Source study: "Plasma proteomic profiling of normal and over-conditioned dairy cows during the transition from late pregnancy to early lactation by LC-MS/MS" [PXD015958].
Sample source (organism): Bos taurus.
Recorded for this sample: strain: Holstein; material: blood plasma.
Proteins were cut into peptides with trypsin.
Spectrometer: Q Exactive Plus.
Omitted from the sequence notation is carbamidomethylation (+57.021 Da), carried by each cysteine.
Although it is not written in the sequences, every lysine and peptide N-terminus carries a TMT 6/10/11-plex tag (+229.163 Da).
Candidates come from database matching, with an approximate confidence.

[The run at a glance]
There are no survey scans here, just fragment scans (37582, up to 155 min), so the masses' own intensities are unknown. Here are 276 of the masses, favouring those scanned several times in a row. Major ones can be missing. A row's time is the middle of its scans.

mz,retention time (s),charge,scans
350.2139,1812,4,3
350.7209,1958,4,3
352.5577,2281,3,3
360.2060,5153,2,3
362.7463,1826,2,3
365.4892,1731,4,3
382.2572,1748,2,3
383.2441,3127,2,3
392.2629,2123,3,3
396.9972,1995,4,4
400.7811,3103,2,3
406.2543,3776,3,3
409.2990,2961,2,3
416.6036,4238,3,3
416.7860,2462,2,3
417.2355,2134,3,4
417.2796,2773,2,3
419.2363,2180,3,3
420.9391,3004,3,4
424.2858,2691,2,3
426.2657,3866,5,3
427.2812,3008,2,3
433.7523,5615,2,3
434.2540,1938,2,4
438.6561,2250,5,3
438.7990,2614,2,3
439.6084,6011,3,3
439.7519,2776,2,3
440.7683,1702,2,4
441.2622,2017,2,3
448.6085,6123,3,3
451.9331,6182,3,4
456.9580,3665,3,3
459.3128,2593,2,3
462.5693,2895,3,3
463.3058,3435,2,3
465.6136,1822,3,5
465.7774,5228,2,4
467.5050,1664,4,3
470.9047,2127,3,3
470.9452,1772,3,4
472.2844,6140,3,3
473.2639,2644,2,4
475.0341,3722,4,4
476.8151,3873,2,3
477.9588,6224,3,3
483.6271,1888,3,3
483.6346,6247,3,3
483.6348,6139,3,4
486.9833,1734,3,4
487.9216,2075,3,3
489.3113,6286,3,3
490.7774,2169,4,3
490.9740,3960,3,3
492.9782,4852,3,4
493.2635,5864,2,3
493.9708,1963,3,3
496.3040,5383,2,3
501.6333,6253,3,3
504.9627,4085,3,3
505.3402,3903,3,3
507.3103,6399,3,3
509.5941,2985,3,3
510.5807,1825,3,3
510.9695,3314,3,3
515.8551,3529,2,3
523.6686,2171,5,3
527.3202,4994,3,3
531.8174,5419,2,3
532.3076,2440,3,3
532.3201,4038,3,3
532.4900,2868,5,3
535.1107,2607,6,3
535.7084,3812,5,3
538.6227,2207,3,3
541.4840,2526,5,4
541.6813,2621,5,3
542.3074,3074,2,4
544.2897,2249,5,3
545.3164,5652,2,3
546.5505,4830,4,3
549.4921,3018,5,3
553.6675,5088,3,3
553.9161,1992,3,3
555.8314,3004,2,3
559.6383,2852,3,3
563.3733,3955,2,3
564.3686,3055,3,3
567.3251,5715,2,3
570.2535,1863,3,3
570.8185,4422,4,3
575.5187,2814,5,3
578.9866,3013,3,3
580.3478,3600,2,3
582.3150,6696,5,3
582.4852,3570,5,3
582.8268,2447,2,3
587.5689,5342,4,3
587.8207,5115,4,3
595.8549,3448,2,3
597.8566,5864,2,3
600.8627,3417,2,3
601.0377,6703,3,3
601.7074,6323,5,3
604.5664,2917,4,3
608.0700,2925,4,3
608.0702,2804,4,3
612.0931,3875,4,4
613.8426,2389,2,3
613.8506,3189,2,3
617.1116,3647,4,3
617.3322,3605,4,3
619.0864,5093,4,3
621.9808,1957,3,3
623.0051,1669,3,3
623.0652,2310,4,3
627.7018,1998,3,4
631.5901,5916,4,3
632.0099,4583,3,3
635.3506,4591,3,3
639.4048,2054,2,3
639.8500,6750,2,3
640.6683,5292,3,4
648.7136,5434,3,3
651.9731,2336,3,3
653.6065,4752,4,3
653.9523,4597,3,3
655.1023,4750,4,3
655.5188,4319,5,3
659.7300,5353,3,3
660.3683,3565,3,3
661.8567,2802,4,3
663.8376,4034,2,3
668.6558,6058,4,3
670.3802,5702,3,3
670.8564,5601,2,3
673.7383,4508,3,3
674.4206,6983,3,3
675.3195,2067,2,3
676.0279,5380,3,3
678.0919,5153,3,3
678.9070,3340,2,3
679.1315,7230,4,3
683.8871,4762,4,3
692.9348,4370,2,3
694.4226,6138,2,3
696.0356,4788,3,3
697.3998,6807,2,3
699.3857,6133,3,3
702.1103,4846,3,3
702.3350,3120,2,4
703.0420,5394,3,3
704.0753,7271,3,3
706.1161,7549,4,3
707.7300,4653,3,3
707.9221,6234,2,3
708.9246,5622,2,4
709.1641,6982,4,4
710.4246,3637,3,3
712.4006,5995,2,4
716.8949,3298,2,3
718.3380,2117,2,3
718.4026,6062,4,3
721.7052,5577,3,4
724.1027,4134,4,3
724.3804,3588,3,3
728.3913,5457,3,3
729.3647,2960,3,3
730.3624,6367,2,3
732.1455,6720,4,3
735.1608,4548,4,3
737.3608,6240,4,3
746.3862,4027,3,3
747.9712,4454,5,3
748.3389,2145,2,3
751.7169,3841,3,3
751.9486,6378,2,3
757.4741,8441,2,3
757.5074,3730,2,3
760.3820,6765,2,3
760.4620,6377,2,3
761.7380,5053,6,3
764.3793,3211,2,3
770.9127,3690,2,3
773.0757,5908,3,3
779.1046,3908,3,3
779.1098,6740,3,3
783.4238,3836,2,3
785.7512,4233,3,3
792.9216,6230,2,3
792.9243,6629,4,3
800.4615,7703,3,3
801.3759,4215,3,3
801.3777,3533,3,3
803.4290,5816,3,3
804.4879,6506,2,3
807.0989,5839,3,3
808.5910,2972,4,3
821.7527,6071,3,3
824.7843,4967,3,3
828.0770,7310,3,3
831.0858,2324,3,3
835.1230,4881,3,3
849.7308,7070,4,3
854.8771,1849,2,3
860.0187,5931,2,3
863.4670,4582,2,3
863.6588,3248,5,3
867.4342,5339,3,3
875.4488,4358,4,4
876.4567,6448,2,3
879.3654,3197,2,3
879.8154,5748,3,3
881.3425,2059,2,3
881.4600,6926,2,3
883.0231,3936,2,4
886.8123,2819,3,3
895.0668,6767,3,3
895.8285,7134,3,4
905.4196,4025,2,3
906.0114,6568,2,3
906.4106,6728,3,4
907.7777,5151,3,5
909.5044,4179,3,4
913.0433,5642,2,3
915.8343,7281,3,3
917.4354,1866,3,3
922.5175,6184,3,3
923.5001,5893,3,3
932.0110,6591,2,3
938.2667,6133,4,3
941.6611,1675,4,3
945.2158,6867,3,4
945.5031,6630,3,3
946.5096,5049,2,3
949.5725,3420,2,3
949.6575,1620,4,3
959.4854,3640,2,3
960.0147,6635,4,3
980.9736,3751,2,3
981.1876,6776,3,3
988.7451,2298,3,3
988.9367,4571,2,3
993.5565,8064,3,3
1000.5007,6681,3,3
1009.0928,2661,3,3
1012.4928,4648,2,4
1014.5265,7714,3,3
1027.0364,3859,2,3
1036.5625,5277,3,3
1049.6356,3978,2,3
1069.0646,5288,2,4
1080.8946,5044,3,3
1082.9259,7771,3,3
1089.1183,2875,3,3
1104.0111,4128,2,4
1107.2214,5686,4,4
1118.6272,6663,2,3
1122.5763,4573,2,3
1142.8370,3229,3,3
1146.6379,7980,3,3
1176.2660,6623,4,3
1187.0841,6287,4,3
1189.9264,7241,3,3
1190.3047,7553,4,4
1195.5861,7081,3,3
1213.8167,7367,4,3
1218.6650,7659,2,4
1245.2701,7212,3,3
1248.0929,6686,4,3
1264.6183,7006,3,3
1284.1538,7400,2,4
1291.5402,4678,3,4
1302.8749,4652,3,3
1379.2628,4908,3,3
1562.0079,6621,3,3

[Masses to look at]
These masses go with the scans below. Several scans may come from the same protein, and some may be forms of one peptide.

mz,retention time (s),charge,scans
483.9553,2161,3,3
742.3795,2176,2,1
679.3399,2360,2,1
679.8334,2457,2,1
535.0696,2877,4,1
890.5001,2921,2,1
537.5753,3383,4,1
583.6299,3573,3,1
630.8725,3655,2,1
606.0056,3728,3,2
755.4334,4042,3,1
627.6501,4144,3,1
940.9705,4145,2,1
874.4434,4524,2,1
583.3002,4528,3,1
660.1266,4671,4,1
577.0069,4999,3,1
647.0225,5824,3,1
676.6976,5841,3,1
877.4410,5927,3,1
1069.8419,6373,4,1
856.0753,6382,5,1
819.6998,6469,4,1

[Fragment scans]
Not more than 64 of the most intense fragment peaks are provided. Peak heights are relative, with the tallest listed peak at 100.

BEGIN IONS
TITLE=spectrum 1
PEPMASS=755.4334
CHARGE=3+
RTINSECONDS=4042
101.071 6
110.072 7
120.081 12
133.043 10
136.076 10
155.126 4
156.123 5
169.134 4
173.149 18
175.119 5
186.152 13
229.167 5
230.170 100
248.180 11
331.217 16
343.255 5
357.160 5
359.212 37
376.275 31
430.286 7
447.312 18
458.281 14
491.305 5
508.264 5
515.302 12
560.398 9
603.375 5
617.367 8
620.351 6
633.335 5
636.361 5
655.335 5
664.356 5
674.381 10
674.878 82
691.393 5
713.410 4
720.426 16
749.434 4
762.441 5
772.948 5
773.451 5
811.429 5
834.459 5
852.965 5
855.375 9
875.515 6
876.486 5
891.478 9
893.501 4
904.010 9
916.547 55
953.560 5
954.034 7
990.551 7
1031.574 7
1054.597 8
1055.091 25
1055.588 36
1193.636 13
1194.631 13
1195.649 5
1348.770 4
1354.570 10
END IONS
Top candidate: EVGPTYKDPVCLAK (0.99)
Source protein: ferroxidase (CP, A0A3Q1NJB1)
Identified fragments: 376.28 -> y1; 447.31 -> y2; 560.40 -> y3; 720.43 -> y4; 916.55 -> y6; 1031.57 -> y7; 904.01 -> y12++; 359.21 -> b1; 458.28 -> b2; 515.30 -> b3; 617.37 -> b7++; 674.88 -> b8++; 331.22 -> a1; 430.29 -> a2; 749.43 -> precursor-H2O+++; 357.16 -> internal-PVC; 834.46 -> internal-PTYKD; 133.04 -> imm C(cam); 136.08 -> imm Y; 230.17 -> whole tag

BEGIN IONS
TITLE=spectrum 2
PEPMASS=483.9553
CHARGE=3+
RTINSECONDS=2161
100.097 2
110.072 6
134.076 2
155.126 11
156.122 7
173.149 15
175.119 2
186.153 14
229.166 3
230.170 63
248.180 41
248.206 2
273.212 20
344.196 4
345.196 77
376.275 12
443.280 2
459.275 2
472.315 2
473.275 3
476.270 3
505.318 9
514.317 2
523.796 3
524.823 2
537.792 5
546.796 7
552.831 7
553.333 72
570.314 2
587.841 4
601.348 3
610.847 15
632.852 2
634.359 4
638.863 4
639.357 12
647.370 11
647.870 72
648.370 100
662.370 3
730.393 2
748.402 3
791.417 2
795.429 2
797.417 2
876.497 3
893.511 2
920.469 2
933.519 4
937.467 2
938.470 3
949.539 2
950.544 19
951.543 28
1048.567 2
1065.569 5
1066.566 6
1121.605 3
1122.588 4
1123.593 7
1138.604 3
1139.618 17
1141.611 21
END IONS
Top candidate: DGEKGEK (0.85)
Source protein: Collagen alpha-1(IV) chain (COL4A1, Q7SIB2)
Identified fragments: 376.28 -> y1; 505.32 -> y2; 524.82 -> y5++; 553.33 -> y6++; 345.20 -> b1; 473.28 -> b5++; 537.79 -> b6++; 601.35 -> internal-GEKG; 230.17 -> whole tag

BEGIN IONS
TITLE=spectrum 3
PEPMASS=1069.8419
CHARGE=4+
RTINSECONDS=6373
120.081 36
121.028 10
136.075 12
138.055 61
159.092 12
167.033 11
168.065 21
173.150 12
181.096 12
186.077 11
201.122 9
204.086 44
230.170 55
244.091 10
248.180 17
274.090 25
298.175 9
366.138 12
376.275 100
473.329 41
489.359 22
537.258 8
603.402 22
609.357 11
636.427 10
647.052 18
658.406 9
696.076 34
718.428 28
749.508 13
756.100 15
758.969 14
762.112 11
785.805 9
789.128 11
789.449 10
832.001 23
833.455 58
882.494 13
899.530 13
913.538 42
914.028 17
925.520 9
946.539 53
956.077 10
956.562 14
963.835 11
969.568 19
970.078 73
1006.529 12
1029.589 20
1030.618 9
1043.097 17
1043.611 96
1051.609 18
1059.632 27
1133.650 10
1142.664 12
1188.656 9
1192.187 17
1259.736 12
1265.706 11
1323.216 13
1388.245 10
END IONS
Top candidate: LKDVDKEFYLFPTVFDENESLLLDDNIK (0.99)
Source protein: ferroxidase (CP, A0A3Q1NJB1)
Identified fragments: 376.28 -> y1; 489.36 -> y2; 603.40 -> y3; 718.43 -> y4; 833.46 -> y5; 946.54 -> y6; 1059.63 -> y7; 1259.74 -> y9; 832.00 -> b8++; 913.54 -> b9++; 609.36 -> b9+++; 970.08 -> b10++; 647.05 -> b10+++; 1043.61 -> b11++; 696.08 -> b11+++; 1142.66 -> b13++; 762.11 -> b13+++; 1192.19 -> b14++; 882.49 -> b16+++; 925.52 -> b17+++; 1006.53 -> b19+++; 1133.65 -> b13-H2O++; 201.12 -> internal-TV; 244.09 -> internal-EN; 298.18 -> internal-PTV; 120.08 -> imm F; 136.08 -> imm Y; 230.17 -> whole tag

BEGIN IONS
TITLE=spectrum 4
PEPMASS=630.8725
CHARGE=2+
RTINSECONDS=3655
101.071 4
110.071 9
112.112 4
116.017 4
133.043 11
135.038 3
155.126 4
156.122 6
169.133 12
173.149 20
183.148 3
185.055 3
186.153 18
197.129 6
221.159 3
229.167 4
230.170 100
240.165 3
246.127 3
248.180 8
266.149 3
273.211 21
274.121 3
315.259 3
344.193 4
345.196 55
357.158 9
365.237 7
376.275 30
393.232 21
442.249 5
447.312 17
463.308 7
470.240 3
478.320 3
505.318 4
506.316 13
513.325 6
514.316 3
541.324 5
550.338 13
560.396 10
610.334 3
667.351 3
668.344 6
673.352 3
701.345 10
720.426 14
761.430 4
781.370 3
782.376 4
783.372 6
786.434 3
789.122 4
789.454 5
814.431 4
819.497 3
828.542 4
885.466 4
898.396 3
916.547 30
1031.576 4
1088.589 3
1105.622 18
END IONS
Compared with scan 1, the neutral mass is about 1003.55 Da lighter. Recurring here: that scan's y1, y2, y3, y4 and y6.
Top candidate: DPVCLAK (0.99)
Source protein: ferroxidase (CP, A0A3Q1NJB1)
Identified fragments: 376.28 -> y1; 447.31 -> y2; 560.40 -> y3; 720.43 -> y4; 819.50 -> y5; 916.55 -> y6; 345.20 -> b1; 442.25 -> b2; 701.35 -> b4; 814.43 -> b5; 885.47 -> b6; 513.33 -> a3; 673.35 -> a4; 786.43 -> a5; 357.16 -> internal-PVC; 470.24 -> internal-PVCL; 133.04 -> imm C(cam); 230.17 -> whole tag

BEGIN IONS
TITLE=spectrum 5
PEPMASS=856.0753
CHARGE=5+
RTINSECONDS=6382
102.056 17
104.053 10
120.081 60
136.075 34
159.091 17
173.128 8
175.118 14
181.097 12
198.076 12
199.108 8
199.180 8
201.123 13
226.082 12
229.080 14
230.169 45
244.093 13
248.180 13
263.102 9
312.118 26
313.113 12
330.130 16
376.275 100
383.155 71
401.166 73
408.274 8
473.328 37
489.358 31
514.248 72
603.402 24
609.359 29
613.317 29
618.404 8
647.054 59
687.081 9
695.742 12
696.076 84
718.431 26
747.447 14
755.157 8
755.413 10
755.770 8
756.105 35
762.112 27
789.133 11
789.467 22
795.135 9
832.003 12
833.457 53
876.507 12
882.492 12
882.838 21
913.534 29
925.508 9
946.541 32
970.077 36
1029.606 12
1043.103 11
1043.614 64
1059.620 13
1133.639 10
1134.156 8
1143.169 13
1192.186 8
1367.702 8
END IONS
The same neutral mass as scan 3, in a different charge state and at about the same time. The peaks in common include scan 3's b17+++, y1, y2, y3, y4, y5, y6 and y7.
Top candidate: LKDVDKEFYLFPTVFDENESLLLDDNIK (0.99)
Source protein: ferroxidase (CP, A0A3Q1NJB1)
Identified fragments: 376.28 -> y1; 489.36 -> y2; 603.40 -> y3; 718.43 -> y4; 833.46 -> y5; 946.54 -> y6; 1059.62 -> y7; 408.27 -> b3++; 832.00 -> b8++; 913.53 -> b9++; 609.36 -> b9+++; 970.08 -> b10++; 647.05 -> b10+++; 1043.61 -> b11++; 696.08 -> b11+++; 762.11 -> b13+++; 1192.19 -> b14++; 795.14 -> b14+++; 882.49 -> b16+++; 925.51 -> b17+++; 1133.64 -> b13-H2O++; 1134.16 -> b13-NH3++; 173.13 -> internal-TV-CO; 181.10 -> internal-PT-H2O; 199.11 -> internal-PT; 201.12 -> internal-TV; 226.08 -> internal-EN-H2O; 244.09 -> internal-EN; 263.10 -> internal-FD; 330.13 -> internal-DVD; 102.06 -> imm E; 120.08 -> imm F; 136.08 -> imm Y; 230.17 -> whole tag

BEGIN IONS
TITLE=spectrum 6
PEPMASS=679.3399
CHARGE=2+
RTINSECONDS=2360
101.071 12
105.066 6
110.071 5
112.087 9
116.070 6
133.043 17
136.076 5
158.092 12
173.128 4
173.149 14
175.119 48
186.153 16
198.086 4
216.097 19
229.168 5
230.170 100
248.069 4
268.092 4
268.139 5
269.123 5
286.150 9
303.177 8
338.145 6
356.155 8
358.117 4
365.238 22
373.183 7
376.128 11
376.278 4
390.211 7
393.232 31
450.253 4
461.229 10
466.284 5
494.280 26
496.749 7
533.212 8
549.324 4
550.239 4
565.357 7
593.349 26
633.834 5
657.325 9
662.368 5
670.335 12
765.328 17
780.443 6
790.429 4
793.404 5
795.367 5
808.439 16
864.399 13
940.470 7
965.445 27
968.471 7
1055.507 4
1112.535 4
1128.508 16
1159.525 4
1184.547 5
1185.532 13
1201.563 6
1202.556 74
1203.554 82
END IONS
Top candidate: YTVSQCSQR (0.99)
Source protein: ferroxidase (CP, A0A3Q1NJB1)
Identified fragments: 175.12 -> y1; 303.18 -> y2; 390.21 -> y3; 550.24 -> y4; 765.33 -> y6; 864.40 -> y7; 965.45 -> y8; 393.23 -> b1; 494.28 -> b2; 593.35 -> b3; 808.44 -> b5; 968.47 -> b6; 1055.51 -> b7; 158.09 -> y1-NH3; 286.15 -> y2-NH3; 373.18 -> y3-NH3; 533.21 -> y4-NH3; 662.37 -> b4-H2O; 790.43 -> b5-H2O; 365.24 -> a1; 466.28 -> a2; 565.36 -> a3; 780.44 -> a5; 940.47 -> a6; 670.34 -> precursor-H2O++; 358.12 -> internal-SQC-H2O; 376.13 -> internal-SQC; 101.07 -> imm Q; 112.09 -> imm R-NH3; 133.04 -> imm C(cam); 136.08 -> imm Y; 230.17 -> whole tag

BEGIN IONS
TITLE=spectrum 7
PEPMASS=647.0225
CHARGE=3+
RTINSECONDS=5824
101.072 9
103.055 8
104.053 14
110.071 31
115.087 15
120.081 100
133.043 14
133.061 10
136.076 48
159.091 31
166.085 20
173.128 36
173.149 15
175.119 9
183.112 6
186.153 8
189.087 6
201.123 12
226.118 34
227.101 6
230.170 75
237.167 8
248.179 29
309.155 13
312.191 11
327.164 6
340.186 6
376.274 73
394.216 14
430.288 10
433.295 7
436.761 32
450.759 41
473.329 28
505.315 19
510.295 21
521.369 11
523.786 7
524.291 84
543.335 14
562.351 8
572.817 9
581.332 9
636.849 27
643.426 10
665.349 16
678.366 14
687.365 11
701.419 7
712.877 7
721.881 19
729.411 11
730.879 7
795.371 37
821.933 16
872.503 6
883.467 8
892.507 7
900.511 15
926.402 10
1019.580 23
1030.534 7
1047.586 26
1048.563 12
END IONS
Top candidate: RDTANLFPQTSLSLF (0.99)
Source protein: ferroxidase (CP, A0A3Q1NJB1)
Identified fragments: 166.09 -> y1; 394.22 -> b5++; 900.51 -> b6; 450.76 -> b6++; 1047.59 -> b7; 524.29 -> b7++; 572.82 -> b8++; 636.85 -> b9++; 687.37 -> b10++; 730.88 -> b11++; 883.47 -> b6-NH3; 1030.53 -> b7-NH3; 678.37 -> b10-H2O++; 721.88 -> b11-H2O++; 821.93 -> b13-H2O++; 1019.58 -> a7; 309.16 -> internal-PQT-H2O; 327.16 -> internal-PQT; 101.07 -> imm Q; 120.08 -> imm F; 230.17 -> whole tag

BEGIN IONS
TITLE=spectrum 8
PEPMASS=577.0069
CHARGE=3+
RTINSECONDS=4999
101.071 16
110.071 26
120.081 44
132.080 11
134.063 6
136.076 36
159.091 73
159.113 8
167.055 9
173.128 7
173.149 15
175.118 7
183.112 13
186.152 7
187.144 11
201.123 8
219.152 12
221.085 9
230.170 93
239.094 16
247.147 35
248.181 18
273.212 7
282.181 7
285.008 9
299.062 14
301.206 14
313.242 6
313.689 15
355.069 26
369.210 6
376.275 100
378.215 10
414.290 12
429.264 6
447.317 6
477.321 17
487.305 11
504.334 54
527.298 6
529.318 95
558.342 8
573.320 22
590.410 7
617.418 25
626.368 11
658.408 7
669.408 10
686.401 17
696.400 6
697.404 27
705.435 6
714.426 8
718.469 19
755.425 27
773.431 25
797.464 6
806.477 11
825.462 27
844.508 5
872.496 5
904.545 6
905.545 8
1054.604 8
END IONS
Top candidate: ALDPAQWTIQK (0.99)
Source protein: Primary amine oxidase, lung isozyme (O46406) (or a close relative)
Identified fragments: 376.28 -> y1; 504.33 -> y2; 617.42 -> y3; 718.47 -> y4; 904.55 -> y5; 301.21 -> b1; 414.29 -> b2; 529.32 -> b3; 626.37 -> b4; 697.40 -> b5; 825.46 -> b6; 487.31 -> y2-NH3; 273.21 -> a1; 669.41 -> a5; 101.07 -> imm Q; 159.09 -> imm W; 230.17 -> whole tag

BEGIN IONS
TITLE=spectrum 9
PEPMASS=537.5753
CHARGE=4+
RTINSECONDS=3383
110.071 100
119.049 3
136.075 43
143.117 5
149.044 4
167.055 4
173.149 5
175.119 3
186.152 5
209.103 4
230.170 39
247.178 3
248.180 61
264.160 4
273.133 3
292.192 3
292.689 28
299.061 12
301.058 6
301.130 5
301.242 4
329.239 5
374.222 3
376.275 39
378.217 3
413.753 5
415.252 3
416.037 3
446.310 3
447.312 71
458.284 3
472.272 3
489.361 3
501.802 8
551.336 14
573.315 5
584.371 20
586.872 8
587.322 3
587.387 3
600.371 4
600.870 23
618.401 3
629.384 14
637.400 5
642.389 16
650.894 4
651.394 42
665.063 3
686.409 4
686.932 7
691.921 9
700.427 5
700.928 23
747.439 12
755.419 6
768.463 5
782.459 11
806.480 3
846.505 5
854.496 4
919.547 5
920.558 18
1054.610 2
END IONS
Top candidate: unassigned

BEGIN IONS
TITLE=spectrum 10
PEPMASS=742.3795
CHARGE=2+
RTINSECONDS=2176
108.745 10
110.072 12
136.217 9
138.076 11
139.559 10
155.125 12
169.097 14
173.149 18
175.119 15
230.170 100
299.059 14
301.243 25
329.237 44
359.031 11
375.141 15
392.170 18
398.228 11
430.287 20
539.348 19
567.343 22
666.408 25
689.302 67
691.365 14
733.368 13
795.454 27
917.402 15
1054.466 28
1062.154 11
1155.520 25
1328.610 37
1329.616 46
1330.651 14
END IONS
Top candidate: VTHVEPAECGR (0.99)
Source protein: Vitamin K-dependent protein Z (PROZ, P00744)
Identified fragments: 175.12 -> y1; 392.17 -> y3; 689.30 -> y6; 917.40 -> y8; 1054.47 -> y9; 1155.52 -> y10; 329.24 -> b1; 430.29 -> b2; 567.34 -> b3; 666.41 -> b4; 795.45 -> b5; 398.23 -> b5++; 375.14 -> y3-NH3; 301.24 -> a1; 539.35 -> a3; 733.37 -> precursor-H2O++; 169.10 -> internal-PA; 110.07 -> imm H; 230.17 -> whole tag

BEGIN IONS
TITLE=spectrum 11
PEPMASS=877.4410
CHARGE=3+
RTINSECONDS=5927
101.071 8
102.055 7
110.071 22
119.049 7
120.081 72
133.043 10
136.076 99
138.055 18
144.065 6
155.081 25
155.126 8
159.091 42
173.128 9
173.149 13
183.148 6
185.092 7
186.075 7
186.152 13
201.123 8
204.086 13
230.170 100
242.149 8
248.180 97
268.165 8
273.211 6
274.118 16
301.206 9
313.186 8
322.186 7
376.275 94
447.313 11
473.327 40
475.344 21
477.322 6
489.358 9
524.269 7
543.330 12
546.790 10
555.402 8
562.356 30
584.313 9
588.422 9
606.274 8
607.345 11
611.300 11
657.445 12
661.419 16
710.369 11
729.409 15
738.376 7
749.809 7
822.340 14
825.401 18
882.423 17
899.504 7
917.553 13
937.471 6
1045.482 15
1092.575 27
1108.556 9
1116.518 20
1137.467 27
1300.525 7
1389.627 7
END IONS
Top candidate: MYSVN[Deamidated]GYAFGSLPGLSM[Oxidation]CAK isolated at M+2 (0.50)
Source protein: ferroxidase (CP, A0A3Q1NJB1), if the peptide is right
Identified fragments: 376.28 -> y1; 447.31 -> y2; 607.35 -> y3; 1108.56 -> y8; 524.27 -> b2; 611.30 -> b3; 710.37 -> b4; 825.40 -> b5; 882.42 -> b6; 1045.48 -> b7; 1116.52 -> b8; 937.47 -> y6-NH3; 1389.63 -> b11-H2O; 268.17 -> internal-LPG; 120.08 -> imm F; 133.04 -> imm C(cam); 136.08 -> imm Y; 230.17 -> whole tag

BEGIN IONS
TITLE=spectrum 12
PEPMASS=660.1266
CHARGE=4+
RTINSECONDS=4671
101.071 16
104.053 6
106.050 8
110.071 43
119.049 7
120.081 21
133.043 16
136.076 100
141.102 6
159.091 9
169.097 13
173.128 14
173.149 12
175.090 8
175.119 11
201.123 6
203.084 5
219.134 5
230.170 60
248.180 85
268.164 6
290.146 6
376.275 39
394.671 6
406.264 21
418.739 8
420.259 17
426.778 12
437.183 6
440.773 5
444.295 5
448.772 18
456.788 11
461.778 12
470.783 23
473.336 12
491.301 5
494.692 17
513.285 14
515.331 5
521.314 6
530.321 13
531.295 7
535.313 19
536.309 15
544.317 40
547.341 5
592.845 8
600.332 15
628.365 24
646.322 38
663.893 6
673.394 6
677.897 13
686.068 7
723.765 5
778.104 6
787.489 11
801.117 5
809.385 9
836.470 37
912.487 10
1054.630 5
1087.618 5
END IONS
Top candidate: no peptide assigned

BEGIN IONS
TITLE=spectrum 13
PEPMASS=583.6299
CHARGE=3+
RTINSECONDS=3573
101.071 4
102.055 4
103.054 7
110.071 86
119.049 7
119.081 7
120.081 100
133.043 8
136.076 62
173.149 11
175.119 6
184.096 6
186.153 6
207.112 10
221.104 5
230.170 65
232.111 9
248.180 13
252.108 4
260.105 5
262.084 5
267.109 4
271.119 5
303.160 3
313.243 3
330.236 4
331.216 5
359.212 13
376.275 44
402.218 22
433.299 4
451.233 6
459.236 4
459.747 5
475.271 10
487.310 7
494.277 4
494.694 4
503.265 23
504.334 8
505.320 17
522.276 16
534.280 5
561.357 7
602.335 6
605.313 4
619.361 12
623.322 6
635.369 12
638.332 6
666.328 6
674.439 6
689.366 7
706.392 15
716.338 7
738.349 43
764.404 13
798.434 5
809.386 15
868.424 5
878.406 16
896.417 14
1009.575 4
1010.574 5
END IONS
Top candidate: EYTDASFSNQ[Deamidated]K (0.75) / EYTDASFSN[Deamidated]QK (0.25)
Positional isomers that this scan does not fully resolve.
Source protein: ferroxidase (CP, A0A3Q1NJB1)
Identified fragments (best match): 376.28 -> y1; 505.32 -> y2; 619.36 -> y3; 706.39 -> y4; 359.21 -> b1; 522.28 -> b2; 623.32 -> b3; 738.35 -> b4; 809.39 -> b5; 896.42 -> b6; 487.31 -> y2-H2O; 602.34 -> y3-NH3; 689.37 -> y4-NH3; 605.31 -> b3-H2O; 878.41 -> b6-H2O; 331.22 -> a1; 494.28 -> a2; 868.42 -> a6; 102.06 -> imm E; 120.08 -> imm F; 136.08 -> imm Y; 230.17 -> whole tag

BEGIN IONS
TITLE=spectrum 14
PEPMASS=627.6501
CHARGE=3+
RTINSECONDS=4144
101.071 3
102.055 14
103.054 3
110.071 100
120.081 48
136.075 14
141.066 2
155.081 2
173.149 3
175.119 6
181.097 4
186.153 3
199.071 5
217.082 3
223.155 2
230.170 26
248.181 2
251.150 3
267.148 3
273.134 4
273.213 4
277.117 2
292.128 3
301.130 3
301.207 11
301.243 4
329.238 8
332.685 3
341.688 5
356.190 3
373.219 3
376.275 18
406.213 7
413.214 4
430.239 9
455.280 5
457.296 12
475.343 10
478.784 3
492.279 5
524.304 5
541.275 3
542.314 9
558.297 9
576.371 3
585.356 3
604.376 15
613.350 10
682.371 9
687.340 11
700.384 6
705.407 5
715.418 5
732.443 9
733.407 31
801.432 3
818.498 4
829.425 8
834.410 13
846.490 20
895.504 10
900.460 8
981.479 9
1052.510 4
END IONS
Top candidate: APGSASEAFFEQGPTR (0.99)
Source protein: ferroxidase (CP, A0A3Q1NJB1)
Identified fragments: 175.12 -> y1; 373.22 -> y3; 430.24 -> y4; 558.30 -> y5; 687.34 -> y6; 834.41 -> y7; 981.48 -> y8; 1052.51 -> y9; 301.21 -> b1; 455.28 -> b3; 542.31 -> b4; 613.35 -> b5; 700.38 -> b6; 829.43 -> b7; 900.46 -> b8; 356.19 -> y3-NH3; 413.21 -> y4-NH3; 541.28 -> y5-NH3; 524.30 -> b4-H2O; 682.37 -> b6-H2O; 273.21 -> a1; 585.36 -> a5; 801.43 -> a7; 101.07 -> imm Q; 102.06 -> imm E; 120.08 -> imm F; 230.17 -> whole tag
Apparently also in the isolation window: VQFELHYQEVK, charge 3, m/z 626.69; its peaks: 376.28 -> y1; 457.30 -> b2; 475.34 -> y2; 732.44 -> y4; 733.41 -> b4; 846.49 -> b5; 895.50 -> y5

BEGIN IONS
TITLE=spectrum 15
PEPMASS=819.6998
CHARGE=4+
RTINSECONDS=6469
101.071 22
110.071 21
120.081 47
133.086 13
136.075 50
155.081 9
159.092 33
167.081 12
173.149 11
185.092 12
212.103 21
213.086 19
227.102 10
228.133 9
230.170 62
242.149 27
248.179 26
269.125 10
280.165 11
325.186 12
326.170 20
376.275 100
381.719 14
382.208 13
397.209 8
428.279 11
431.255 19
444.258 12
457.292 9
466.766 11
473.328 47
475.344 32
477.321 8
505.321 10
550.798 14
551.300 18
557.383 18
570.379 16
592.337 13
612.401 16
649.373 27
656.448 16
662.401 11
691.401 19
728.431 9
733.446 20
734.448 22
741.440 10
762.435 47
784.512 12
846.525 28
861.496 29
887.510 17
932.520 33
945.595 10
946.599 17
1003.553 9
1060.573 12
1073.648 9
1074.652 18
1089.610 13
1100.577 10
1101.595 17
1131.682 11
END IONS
Top candidate: FGSAVAVLDFNVDGVPDLAVGAPSVGSEK (0.90)
Source protein: Phosphatidylinositol-glycan-specific phospholipase D (GPLD1, P80109)
Identified fragments: 376.28 -> y1; 505.32 -> y2; 649.37 -> y4; 325.19 -> y4++; 932.52 -> y7; 466.77 -> y7++; 1003.55 -> y8; 1060.57 -> y9; 592.34 -> b4; 691.40 -> b5; 762.44 -> b6; 861.50 -> b7; 1089.61 -> b9; 228.13 -> internal-AVG; 242.15 -> internal-AVA; 326.17 -> internal-PDL; 397.21 -> internal-PDLA; 120.08 -> imm F; 230.17 -> whole tag

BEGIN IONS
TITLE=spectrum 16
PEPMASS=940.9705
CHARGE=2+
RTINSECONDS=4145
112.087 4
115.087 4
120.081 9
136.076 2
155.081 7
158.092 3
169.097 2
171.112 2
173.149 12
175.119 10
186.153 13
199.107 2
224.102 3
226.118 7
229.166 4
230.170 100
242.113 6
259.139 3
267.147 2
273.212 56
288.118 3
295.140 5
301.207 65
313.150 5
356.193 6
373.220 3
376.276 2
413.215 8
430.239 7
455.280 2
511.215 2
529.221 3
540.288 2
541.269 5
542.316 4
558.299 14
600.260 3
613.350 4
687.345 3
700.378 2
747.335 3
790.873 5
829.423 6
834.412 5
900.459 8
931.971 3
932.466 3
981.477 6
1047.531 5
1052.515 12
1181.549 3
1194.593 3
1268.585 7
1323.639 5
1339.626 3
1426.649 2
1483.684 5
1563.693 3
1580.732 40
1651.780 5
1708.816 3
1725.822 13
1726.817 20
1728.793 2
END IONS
Same neutral mass as scan 14, at another charge and at about the same time. Shared peaks include that scan's y1, y3, y4, y5, y6, y7, y8 and y9.
Top candidate: APGSASEAFFEQGPTR (0.99)
Source protein: ferroxidase (CP, A0A3Q1NJB1)
Identified fragments: 175.12 -> y1; 373.22 -> y3; 430.24 -> y4; 558.30 -> y5; 687.35 -> y6; 834.41 -> y7; 981.48 -> y8; 1052.52 -> y9; 1181.55 -> y10; 1268.59 -> y11; 1339.63 -> y12; 1426.65 -> y13; 1483.68 -> y14; 1580.73 -> y15; 790.87 -> y15++; 301.21 -> b1; 455.28 -> b3; 542.32 -> b4; 613.35 -> b5; 700.38 -> b6; 829.42 -> b7; 900.46 -> b8; 1047.53 -> b9; 1194.59 -> b10; 1323.64 -> b11; 158.09 -> y1-NH3; 259.14 -> y2-NH3; 356.19 -> y3-NH3; 413.22 -> y4-NH3; 540.29 -> y5-H2O; 541.27 -> y5-NH3; 1563.69 -> y15-NH3; 273.21 -> a1; 931.97 -> precursor-H2O++; 932.47 -> precursor-NH3++; 155.08 -> internal-PG; 171.11 -> internal-PT-CO; 199.11 -> internal-PT; 224.10 -> internal-PGS-H2O; 242.11 -> internal-PGS; 288.12 -> internal-ASE; 313.15 -> internal-PGSA; 529.22 -> internal-PGSASE; 112.09 -> imm R-NH3; 120.08 -> imm F; 230.17 -> whole tag

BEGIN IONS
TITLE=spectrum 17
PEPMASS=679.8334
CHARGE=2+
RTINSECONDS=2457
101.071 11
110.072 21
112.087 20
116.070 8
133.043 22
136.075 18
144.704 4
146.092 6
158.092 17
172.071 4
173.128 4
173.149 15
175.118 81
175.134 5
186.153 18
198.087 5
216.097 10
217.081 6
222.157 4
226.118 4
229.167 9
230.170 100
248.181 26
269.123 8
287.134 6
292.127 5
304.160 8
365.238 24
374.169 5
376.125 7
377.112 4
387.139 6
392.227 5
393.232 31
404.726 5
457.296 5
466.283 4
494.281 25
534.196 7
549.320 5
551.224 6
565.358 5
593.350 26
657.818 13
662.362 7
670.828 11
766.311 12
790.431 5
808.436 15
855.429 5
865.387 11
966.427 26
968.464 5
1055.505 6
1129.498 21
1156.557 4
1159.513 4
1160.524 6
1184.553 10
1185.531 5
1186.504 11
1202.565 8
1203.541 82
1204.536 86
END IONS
Compared with scan 6, this peptide measures about 0.99 Da heavier. Recurring here: that scan's b1, b2, b3, b5, b6, b7 and y1. Shifted by that mass: scan 6's y2 to 304.16, y4 to 551.22, y6 to 766.31, y7 to 865.39, y8 to 966.43.
Top candidate: YTVSQCSQ[Deamidated]R (0.99)
Source protein: ferroxidase (CP, A0A3Q1NJB1)
Identified fragments: 175.12 -> y1; 304.16 -> y2; 551.22 -> y4; 766.31 -> y6; 865.39 -> y7; 966.43 -> y8; 393.23 -> b1; 494.28 -> b2; 593.35 -> b3; 808.44 -> b5; 968.46 -> b6; 1055.51 -> b7; 1184.55 -> b8; 158.09 -> y1-NH3; 287.13 -> y2-NH3; 374.17 -> y3-NH3; 534.20 -> y4-NH3; 662.36 -> b4-H2O; 790.43 -> b5-H2O; 365.24 -> a1; 466.28 -> a2; 565.36 -> a3; 670.83 -> precursor-H2O++; 376.13 -> internal-SQC; 377.11 -> internal-CSQ[Deamidated]; 101.07 -> imm Q; 112.09 -> imm R-NH3; 133.04 -> imm C(cam); 136.08 -> imm Y; 230.17 -> whole tag

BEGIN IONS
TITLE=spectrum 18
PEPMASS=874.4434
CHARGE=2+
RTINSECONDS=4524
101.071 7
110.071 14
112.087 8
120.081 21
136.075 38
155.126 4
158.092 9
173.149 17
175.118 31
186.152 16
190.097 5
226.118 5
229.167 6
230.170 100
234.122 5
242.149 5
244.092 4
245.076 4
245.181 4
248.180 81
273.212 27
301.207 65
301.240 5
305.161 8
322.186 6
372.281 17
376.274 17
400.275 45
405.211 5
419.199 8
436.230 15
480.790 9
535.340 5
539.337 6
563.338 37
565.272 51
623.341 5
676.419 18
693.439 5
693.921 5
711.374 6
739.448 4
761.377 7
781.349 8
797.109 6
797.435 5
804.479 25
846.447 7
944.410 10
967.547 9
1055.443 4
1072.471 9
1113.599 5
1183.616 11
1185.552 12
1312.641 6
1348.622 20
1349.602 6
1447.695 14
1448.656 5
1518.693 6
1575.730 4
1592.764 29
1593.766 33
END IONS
Top candidate: AVYLQYTDENFR (0.99)
Source protein: ferroxidase (CP, A0A3Q1NJB1)
Identified fragments: 175.12 -> y1; 322.19 -> y2; 436.23 -> y3; 565.27 -> y4; 781.35 -> y6; 944.41 -> y7; 1072.47 -> y8; 1185.55 -> y9; 1348.62 -> y10; 1447.70 -> y11; 301.21 -> b1; 400.28 -> b2; 563.34 -> b3; 676.42 -> b4; 804.48 -> b5; 967.55 -> b6; 1183.62 -> b8; 158.09 -> y1-NH3; 305.16 -> y2-NH3; 419.20 -> y3-NH3; 1055.44 -> y8-NH3; 273.21 -> a1; 372.28 -> a2; 535.34 -> a3; 242.15 -> internal-LQ; 244.09 -> internal-EN; 245.08 -> internal-DE; 405.21 -> internal-YLQ; 101.07 -> imm Q; 112.09 -> imm R-NH3; 120.08 -> imm F; 136.08 -> imm Y; 230.17 -> whole tag

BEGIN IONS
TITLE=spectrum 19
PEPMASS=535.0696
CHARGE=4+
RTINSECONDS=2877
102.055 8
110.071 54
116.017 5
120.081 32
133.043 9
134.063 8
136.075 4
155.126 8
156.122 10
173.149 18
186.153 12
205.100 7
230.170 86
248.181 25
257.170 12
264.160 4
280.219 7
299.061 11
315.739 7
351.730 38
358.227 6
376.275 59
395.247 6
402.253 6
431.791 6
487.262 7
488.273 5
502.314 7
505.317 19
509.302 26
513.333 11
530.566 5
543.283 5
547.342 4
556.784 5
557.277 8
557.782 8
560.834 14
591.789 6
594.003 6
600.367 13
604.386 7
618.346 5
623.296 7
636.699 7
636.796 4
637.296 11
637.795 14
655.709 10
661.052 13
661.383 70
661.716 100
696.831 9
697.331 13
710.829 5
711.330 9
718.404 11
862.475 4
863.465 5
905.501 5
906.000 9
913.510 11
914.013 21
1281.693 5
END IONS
Top candidate: KDSLDEEKEK (0.99)
Source protein: ferroxidase (CP, A0A3Q1NJB1)
Identified fragments: 376.28 -> y1; 505.32 -> y2; 431.79 -> y3++; 560.83 -> y5++; 618.35 -> y6++; 718.40 -> y8++; 351.73 -> b2++; 395.25 -> b3++; 509.30 -> b5++; 530.57 -> precursor-H2O++++; 102.06 -> imm E; 230.17 -> whole tag

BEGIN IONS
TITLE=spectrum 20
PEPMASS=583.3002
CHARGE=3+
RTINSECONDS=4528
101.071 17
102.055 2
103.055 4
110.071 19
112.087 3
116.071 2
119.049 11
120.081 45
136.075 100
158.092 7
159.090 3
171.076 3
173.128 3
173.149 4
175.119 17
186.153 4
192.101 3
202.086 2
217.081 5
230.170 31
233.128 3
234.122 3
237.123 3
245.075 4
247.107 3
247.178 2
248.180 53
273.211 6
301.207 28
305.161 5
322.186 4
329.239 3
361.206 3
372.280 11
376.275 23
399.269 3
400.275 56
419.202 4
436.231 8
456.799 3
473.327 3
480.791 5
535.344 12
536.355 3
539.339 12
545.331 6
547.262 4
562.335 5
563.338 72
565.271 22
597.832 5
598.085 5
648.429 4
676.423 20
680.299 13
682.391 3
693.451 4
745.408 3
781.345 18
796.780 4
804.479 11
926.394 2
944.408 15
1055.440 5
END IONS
The same neutral mass as scan 18, in a different charge state and at about the same time. Recurring here: scan 18's b4, b5, y1, y2, y3, y4, y6 and y7.
Top candidate: AVYLQYTDENFR (0.99)
Source protein: ferroxidase (CP, A0A3Q1NJB1)
Identified fragments: 175.12 -> y1; 322.19 -> y2; 436.23 -> y3; 565.27 -> y4; 680.30 -> y5; 781.35 -> y6; 944.41 -> y7; 301.21 -> b1; 400.28 -> b2; 563.34 -> b3; 676.42 -> b4; 804.48 -> b5; 158.09 -> y1-NH3; 305.16 -> y2-NH3; 419.20 -> y3-NH3; 547.26 -> y4-H2O; 926.39 -> y7-H2O; 1055.44 -> y8-NH3; 545.33 -> b3-H2O; 273.21 -> a1; 372.28 -> a2; 535.34 -> a3; 648.43 -> a4; 217.08 -> internal-TD; 245.08 -> internal-DE; 101.07 -> imm Q; 102.06 -> imm E; 112.09 -> imm R-NH3; 120.08 -> imm F; 136.08 -> imm Y; 230.17 -> whole tag

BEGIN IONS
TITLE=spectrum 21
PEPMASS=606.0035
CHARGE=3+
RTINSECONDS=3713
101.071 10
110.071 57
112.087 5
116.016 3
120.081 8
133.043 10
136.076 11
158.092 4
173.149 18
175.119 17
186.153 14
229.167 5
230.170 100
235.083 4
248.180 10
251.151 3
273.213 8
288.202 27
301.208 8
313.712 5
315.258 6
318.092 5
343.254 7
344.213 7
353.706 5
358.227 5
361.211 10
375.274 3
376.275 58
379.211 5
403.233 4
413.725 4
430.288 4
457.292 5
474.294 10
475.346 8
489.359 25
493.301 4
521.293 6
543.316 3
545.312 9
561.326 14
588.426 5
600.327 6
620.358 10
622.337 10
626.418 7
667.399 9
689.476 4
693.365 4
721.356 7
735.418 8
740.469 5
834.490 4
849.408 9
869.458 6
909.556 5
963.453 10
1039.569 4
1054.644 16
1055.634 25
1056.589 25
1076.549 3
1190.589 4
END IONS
Top candidate: MLSCQNLNHLK (0.99)
Source protein: ferroxidase (CP, A0A3Q1NJB1)
Identified fragments: 376.28 -> y1; 489.36 -> y2; 626.42 -> y3; 313.71 -> y3++; 361.21 -> b1; 474.29 -> b2; 561.33 -> b3; 721.36 -> b4; 849.41 -> b5; 963.45 -> b6; 1076.55 -> b7; 1190.59 -> b8; 543.32 -> b3-H2O; 693.37 -> a4; 600.33 -> precursor-NH3+++; 101.07 -> imm Q; 110.07 -> imm H; 133.04 -> imm C(cam); 230.17 -> whole tag

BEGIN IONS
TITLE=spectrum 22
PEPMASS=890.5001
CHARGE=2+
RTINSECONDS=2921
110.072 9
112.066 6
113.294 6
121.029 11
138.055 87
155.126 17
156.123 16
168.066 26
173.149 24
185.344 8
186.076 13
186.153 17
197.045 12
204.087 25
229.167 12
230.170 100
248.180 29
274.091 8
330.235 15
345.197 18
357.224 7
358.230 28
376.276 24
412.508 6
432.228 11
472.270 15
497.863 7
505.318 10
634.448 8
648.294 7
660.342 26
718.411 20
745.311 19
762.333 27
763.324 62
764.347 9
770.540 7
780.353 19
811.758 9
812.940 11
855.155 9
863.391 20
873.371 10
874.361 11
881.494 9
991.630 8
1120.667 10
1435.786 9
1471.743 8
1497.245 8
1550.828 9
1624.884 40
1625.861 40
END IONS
Compared with scan 19, the neutral mass is about 357.26 Da lighter. Shared peaks include that scan's y1, y2 and y8++.
Top candidate: DSLDEEKEK (0.90)
Source protein: ferroxidase (CP, A0A3Q1NJB1)
Identified fragments: 376.28 -> y1; 505.32 -> y2; 991.63 -> y4; 1120.67 -> y5; 1435.79 -> y8; 718.41 -> y8++; 345.20 -> b1; 432.23 -> b2; 660.34 -> b4; 881.49 -> precursor-H2O++; 230.17 -> whole tag

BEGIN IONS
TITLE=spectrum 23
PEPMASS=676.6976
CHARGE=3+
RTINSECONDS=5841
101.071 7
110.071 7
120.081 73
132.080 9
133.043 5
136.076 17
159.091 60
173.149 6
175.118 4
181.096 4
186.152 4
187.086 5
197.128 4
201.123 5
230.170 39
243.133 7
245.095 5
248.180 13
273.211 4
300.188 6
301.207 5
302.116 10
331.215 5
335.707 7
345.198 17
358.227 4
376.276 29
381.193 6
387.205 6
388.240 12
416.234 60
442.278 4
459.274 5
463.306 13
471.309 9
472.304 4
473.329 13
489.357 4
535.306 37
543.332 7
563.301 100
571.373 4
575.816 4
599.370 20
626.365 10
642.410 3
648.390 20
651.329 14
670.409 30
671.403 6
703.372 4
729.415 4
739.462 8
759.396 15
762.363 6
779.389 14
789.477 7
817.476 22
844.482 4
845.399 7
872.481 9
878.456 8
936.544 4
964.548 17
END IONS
Top candidate: AGLQAFFWVQDCK (0.99)
Source protein: ferroxidase (CP, A0A3Q1NJB1)
Identified fragments: 376.28 -> y1; 651.33 -> y3; 779.39 -> y4; 878.46 -> y5; 301.21 -> b1; 358.23 -> b2; 471.31 -> b3; 599.37 -> b4; 670.41 -> b5; 817.48 -> b6; 964.55 -> b7; 762.36 -> y4-NH3; 381.19 -> y4-H2O++; 273.21 -> a1; 571.37 -> a4; 642.41 -> a5; 789.48 -> a6; 936.54 -> a7; 101.07 -> imm Q; 120.08 -> imm F; 133.04 -> imm C(cam); 159.09 -> imm W; 230.17 -> whole tag

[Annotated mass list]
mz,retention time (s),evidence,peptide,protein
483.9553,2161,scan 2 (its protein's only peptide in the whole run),DGEKGEK,COL4A1 (rests on one peptide)
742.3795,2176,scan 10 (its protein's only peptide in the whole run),VTHVEPAECGR,PROZ (rests on one peptide)
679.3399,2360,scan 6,YTVSQCSQR,ferroxidase (A0A3Q1NJB1)
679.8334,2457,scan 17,YTVSQCSQ[Deamidated]R,ferroxidase (A0A3Q1NJB1)
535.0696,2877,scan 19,KDSLDEEKEK,ferroxidase (A0A3Q1NJB1)
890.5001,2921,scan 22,DSLDEEKEK,ferroxidase (A0A3Q1NJB1)
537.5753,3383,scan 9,unassigned,-
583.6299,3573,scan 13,EYTDASFSNQ[Deamidated]K (site uncertain),ferroxidase (A0A3Q1NJB1)
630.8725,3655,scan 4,DPVCLAK,ferroxidase (A0A3Q1NJB1)
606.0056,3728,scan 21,MLSCQNLNHLK,ferroxidase (A0A3Q1NJB1)
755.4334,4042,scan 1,EVGPTYKDPVCLAK,ferroxidase (A0A3Q1NJB1)
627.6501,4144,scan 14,APGSASEAFFEQGPTR,ferroxidase (A0A3Q1NJB1)
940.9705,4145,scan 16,APGSASEAFFEQGPTR,ferroxidase (A0A3Q1NJB1)
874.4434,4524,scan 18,AVYLQYTDENFR,ferroxidase (A0A3Q1NJB1)
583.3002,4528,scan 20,AVYLQYTDENFR,ferroxidase (A0A3Q1NJB1)
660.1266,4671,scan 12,unassigned,-
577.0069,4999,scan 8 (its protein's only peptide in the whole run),ALDPAQWTIQK,"Primary amine oxidase, lung isozyme (O46406) (or a close relative) (rests on one peptide)"
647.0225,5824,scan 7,RDTANLFPQTSLSLF,ferroxidase (A0A3Q1NJB1)
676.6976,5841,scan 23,AGLQAFFWVQDCK,ferroxidase (A0A3Q1NJB1)
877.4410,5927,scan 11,MYSVN[Deamidated]GYAFGSLPGLSM[Oxidation]CAK isolated at M+2 (only a guess),"ferroxidase (A0A3Q1NJB1), if the peptide is right"
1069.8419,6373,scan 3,LKDVDKEFYLFPTVFDENESLLLDDNIK,ferroxidase (A0A3Q1NJB1)
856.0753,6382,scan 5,LKDVDKEFYLFPTVFDENESLLLDDNIK,ferroxidase (A0A3Q1NJB1)
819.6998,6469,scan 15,FGSAVAVLDFNVDGVPDLAVGAPSVGSEK,GPLD1

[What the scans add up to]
- Scans 1, 3, 4, 5, 6, 7, 13, 14, 16, 17, 18, 19, 20, 21, 22 and 23: 12 peptides of ferroxidase (CP, A0A3Q1NJB1). These scans cover residues 70-81, 202-211, 335-358, 399-414, 426-436, 519-532, 566-593, 667-681 and 708-716 of its 1060 residues. Scan 11 may belong here too.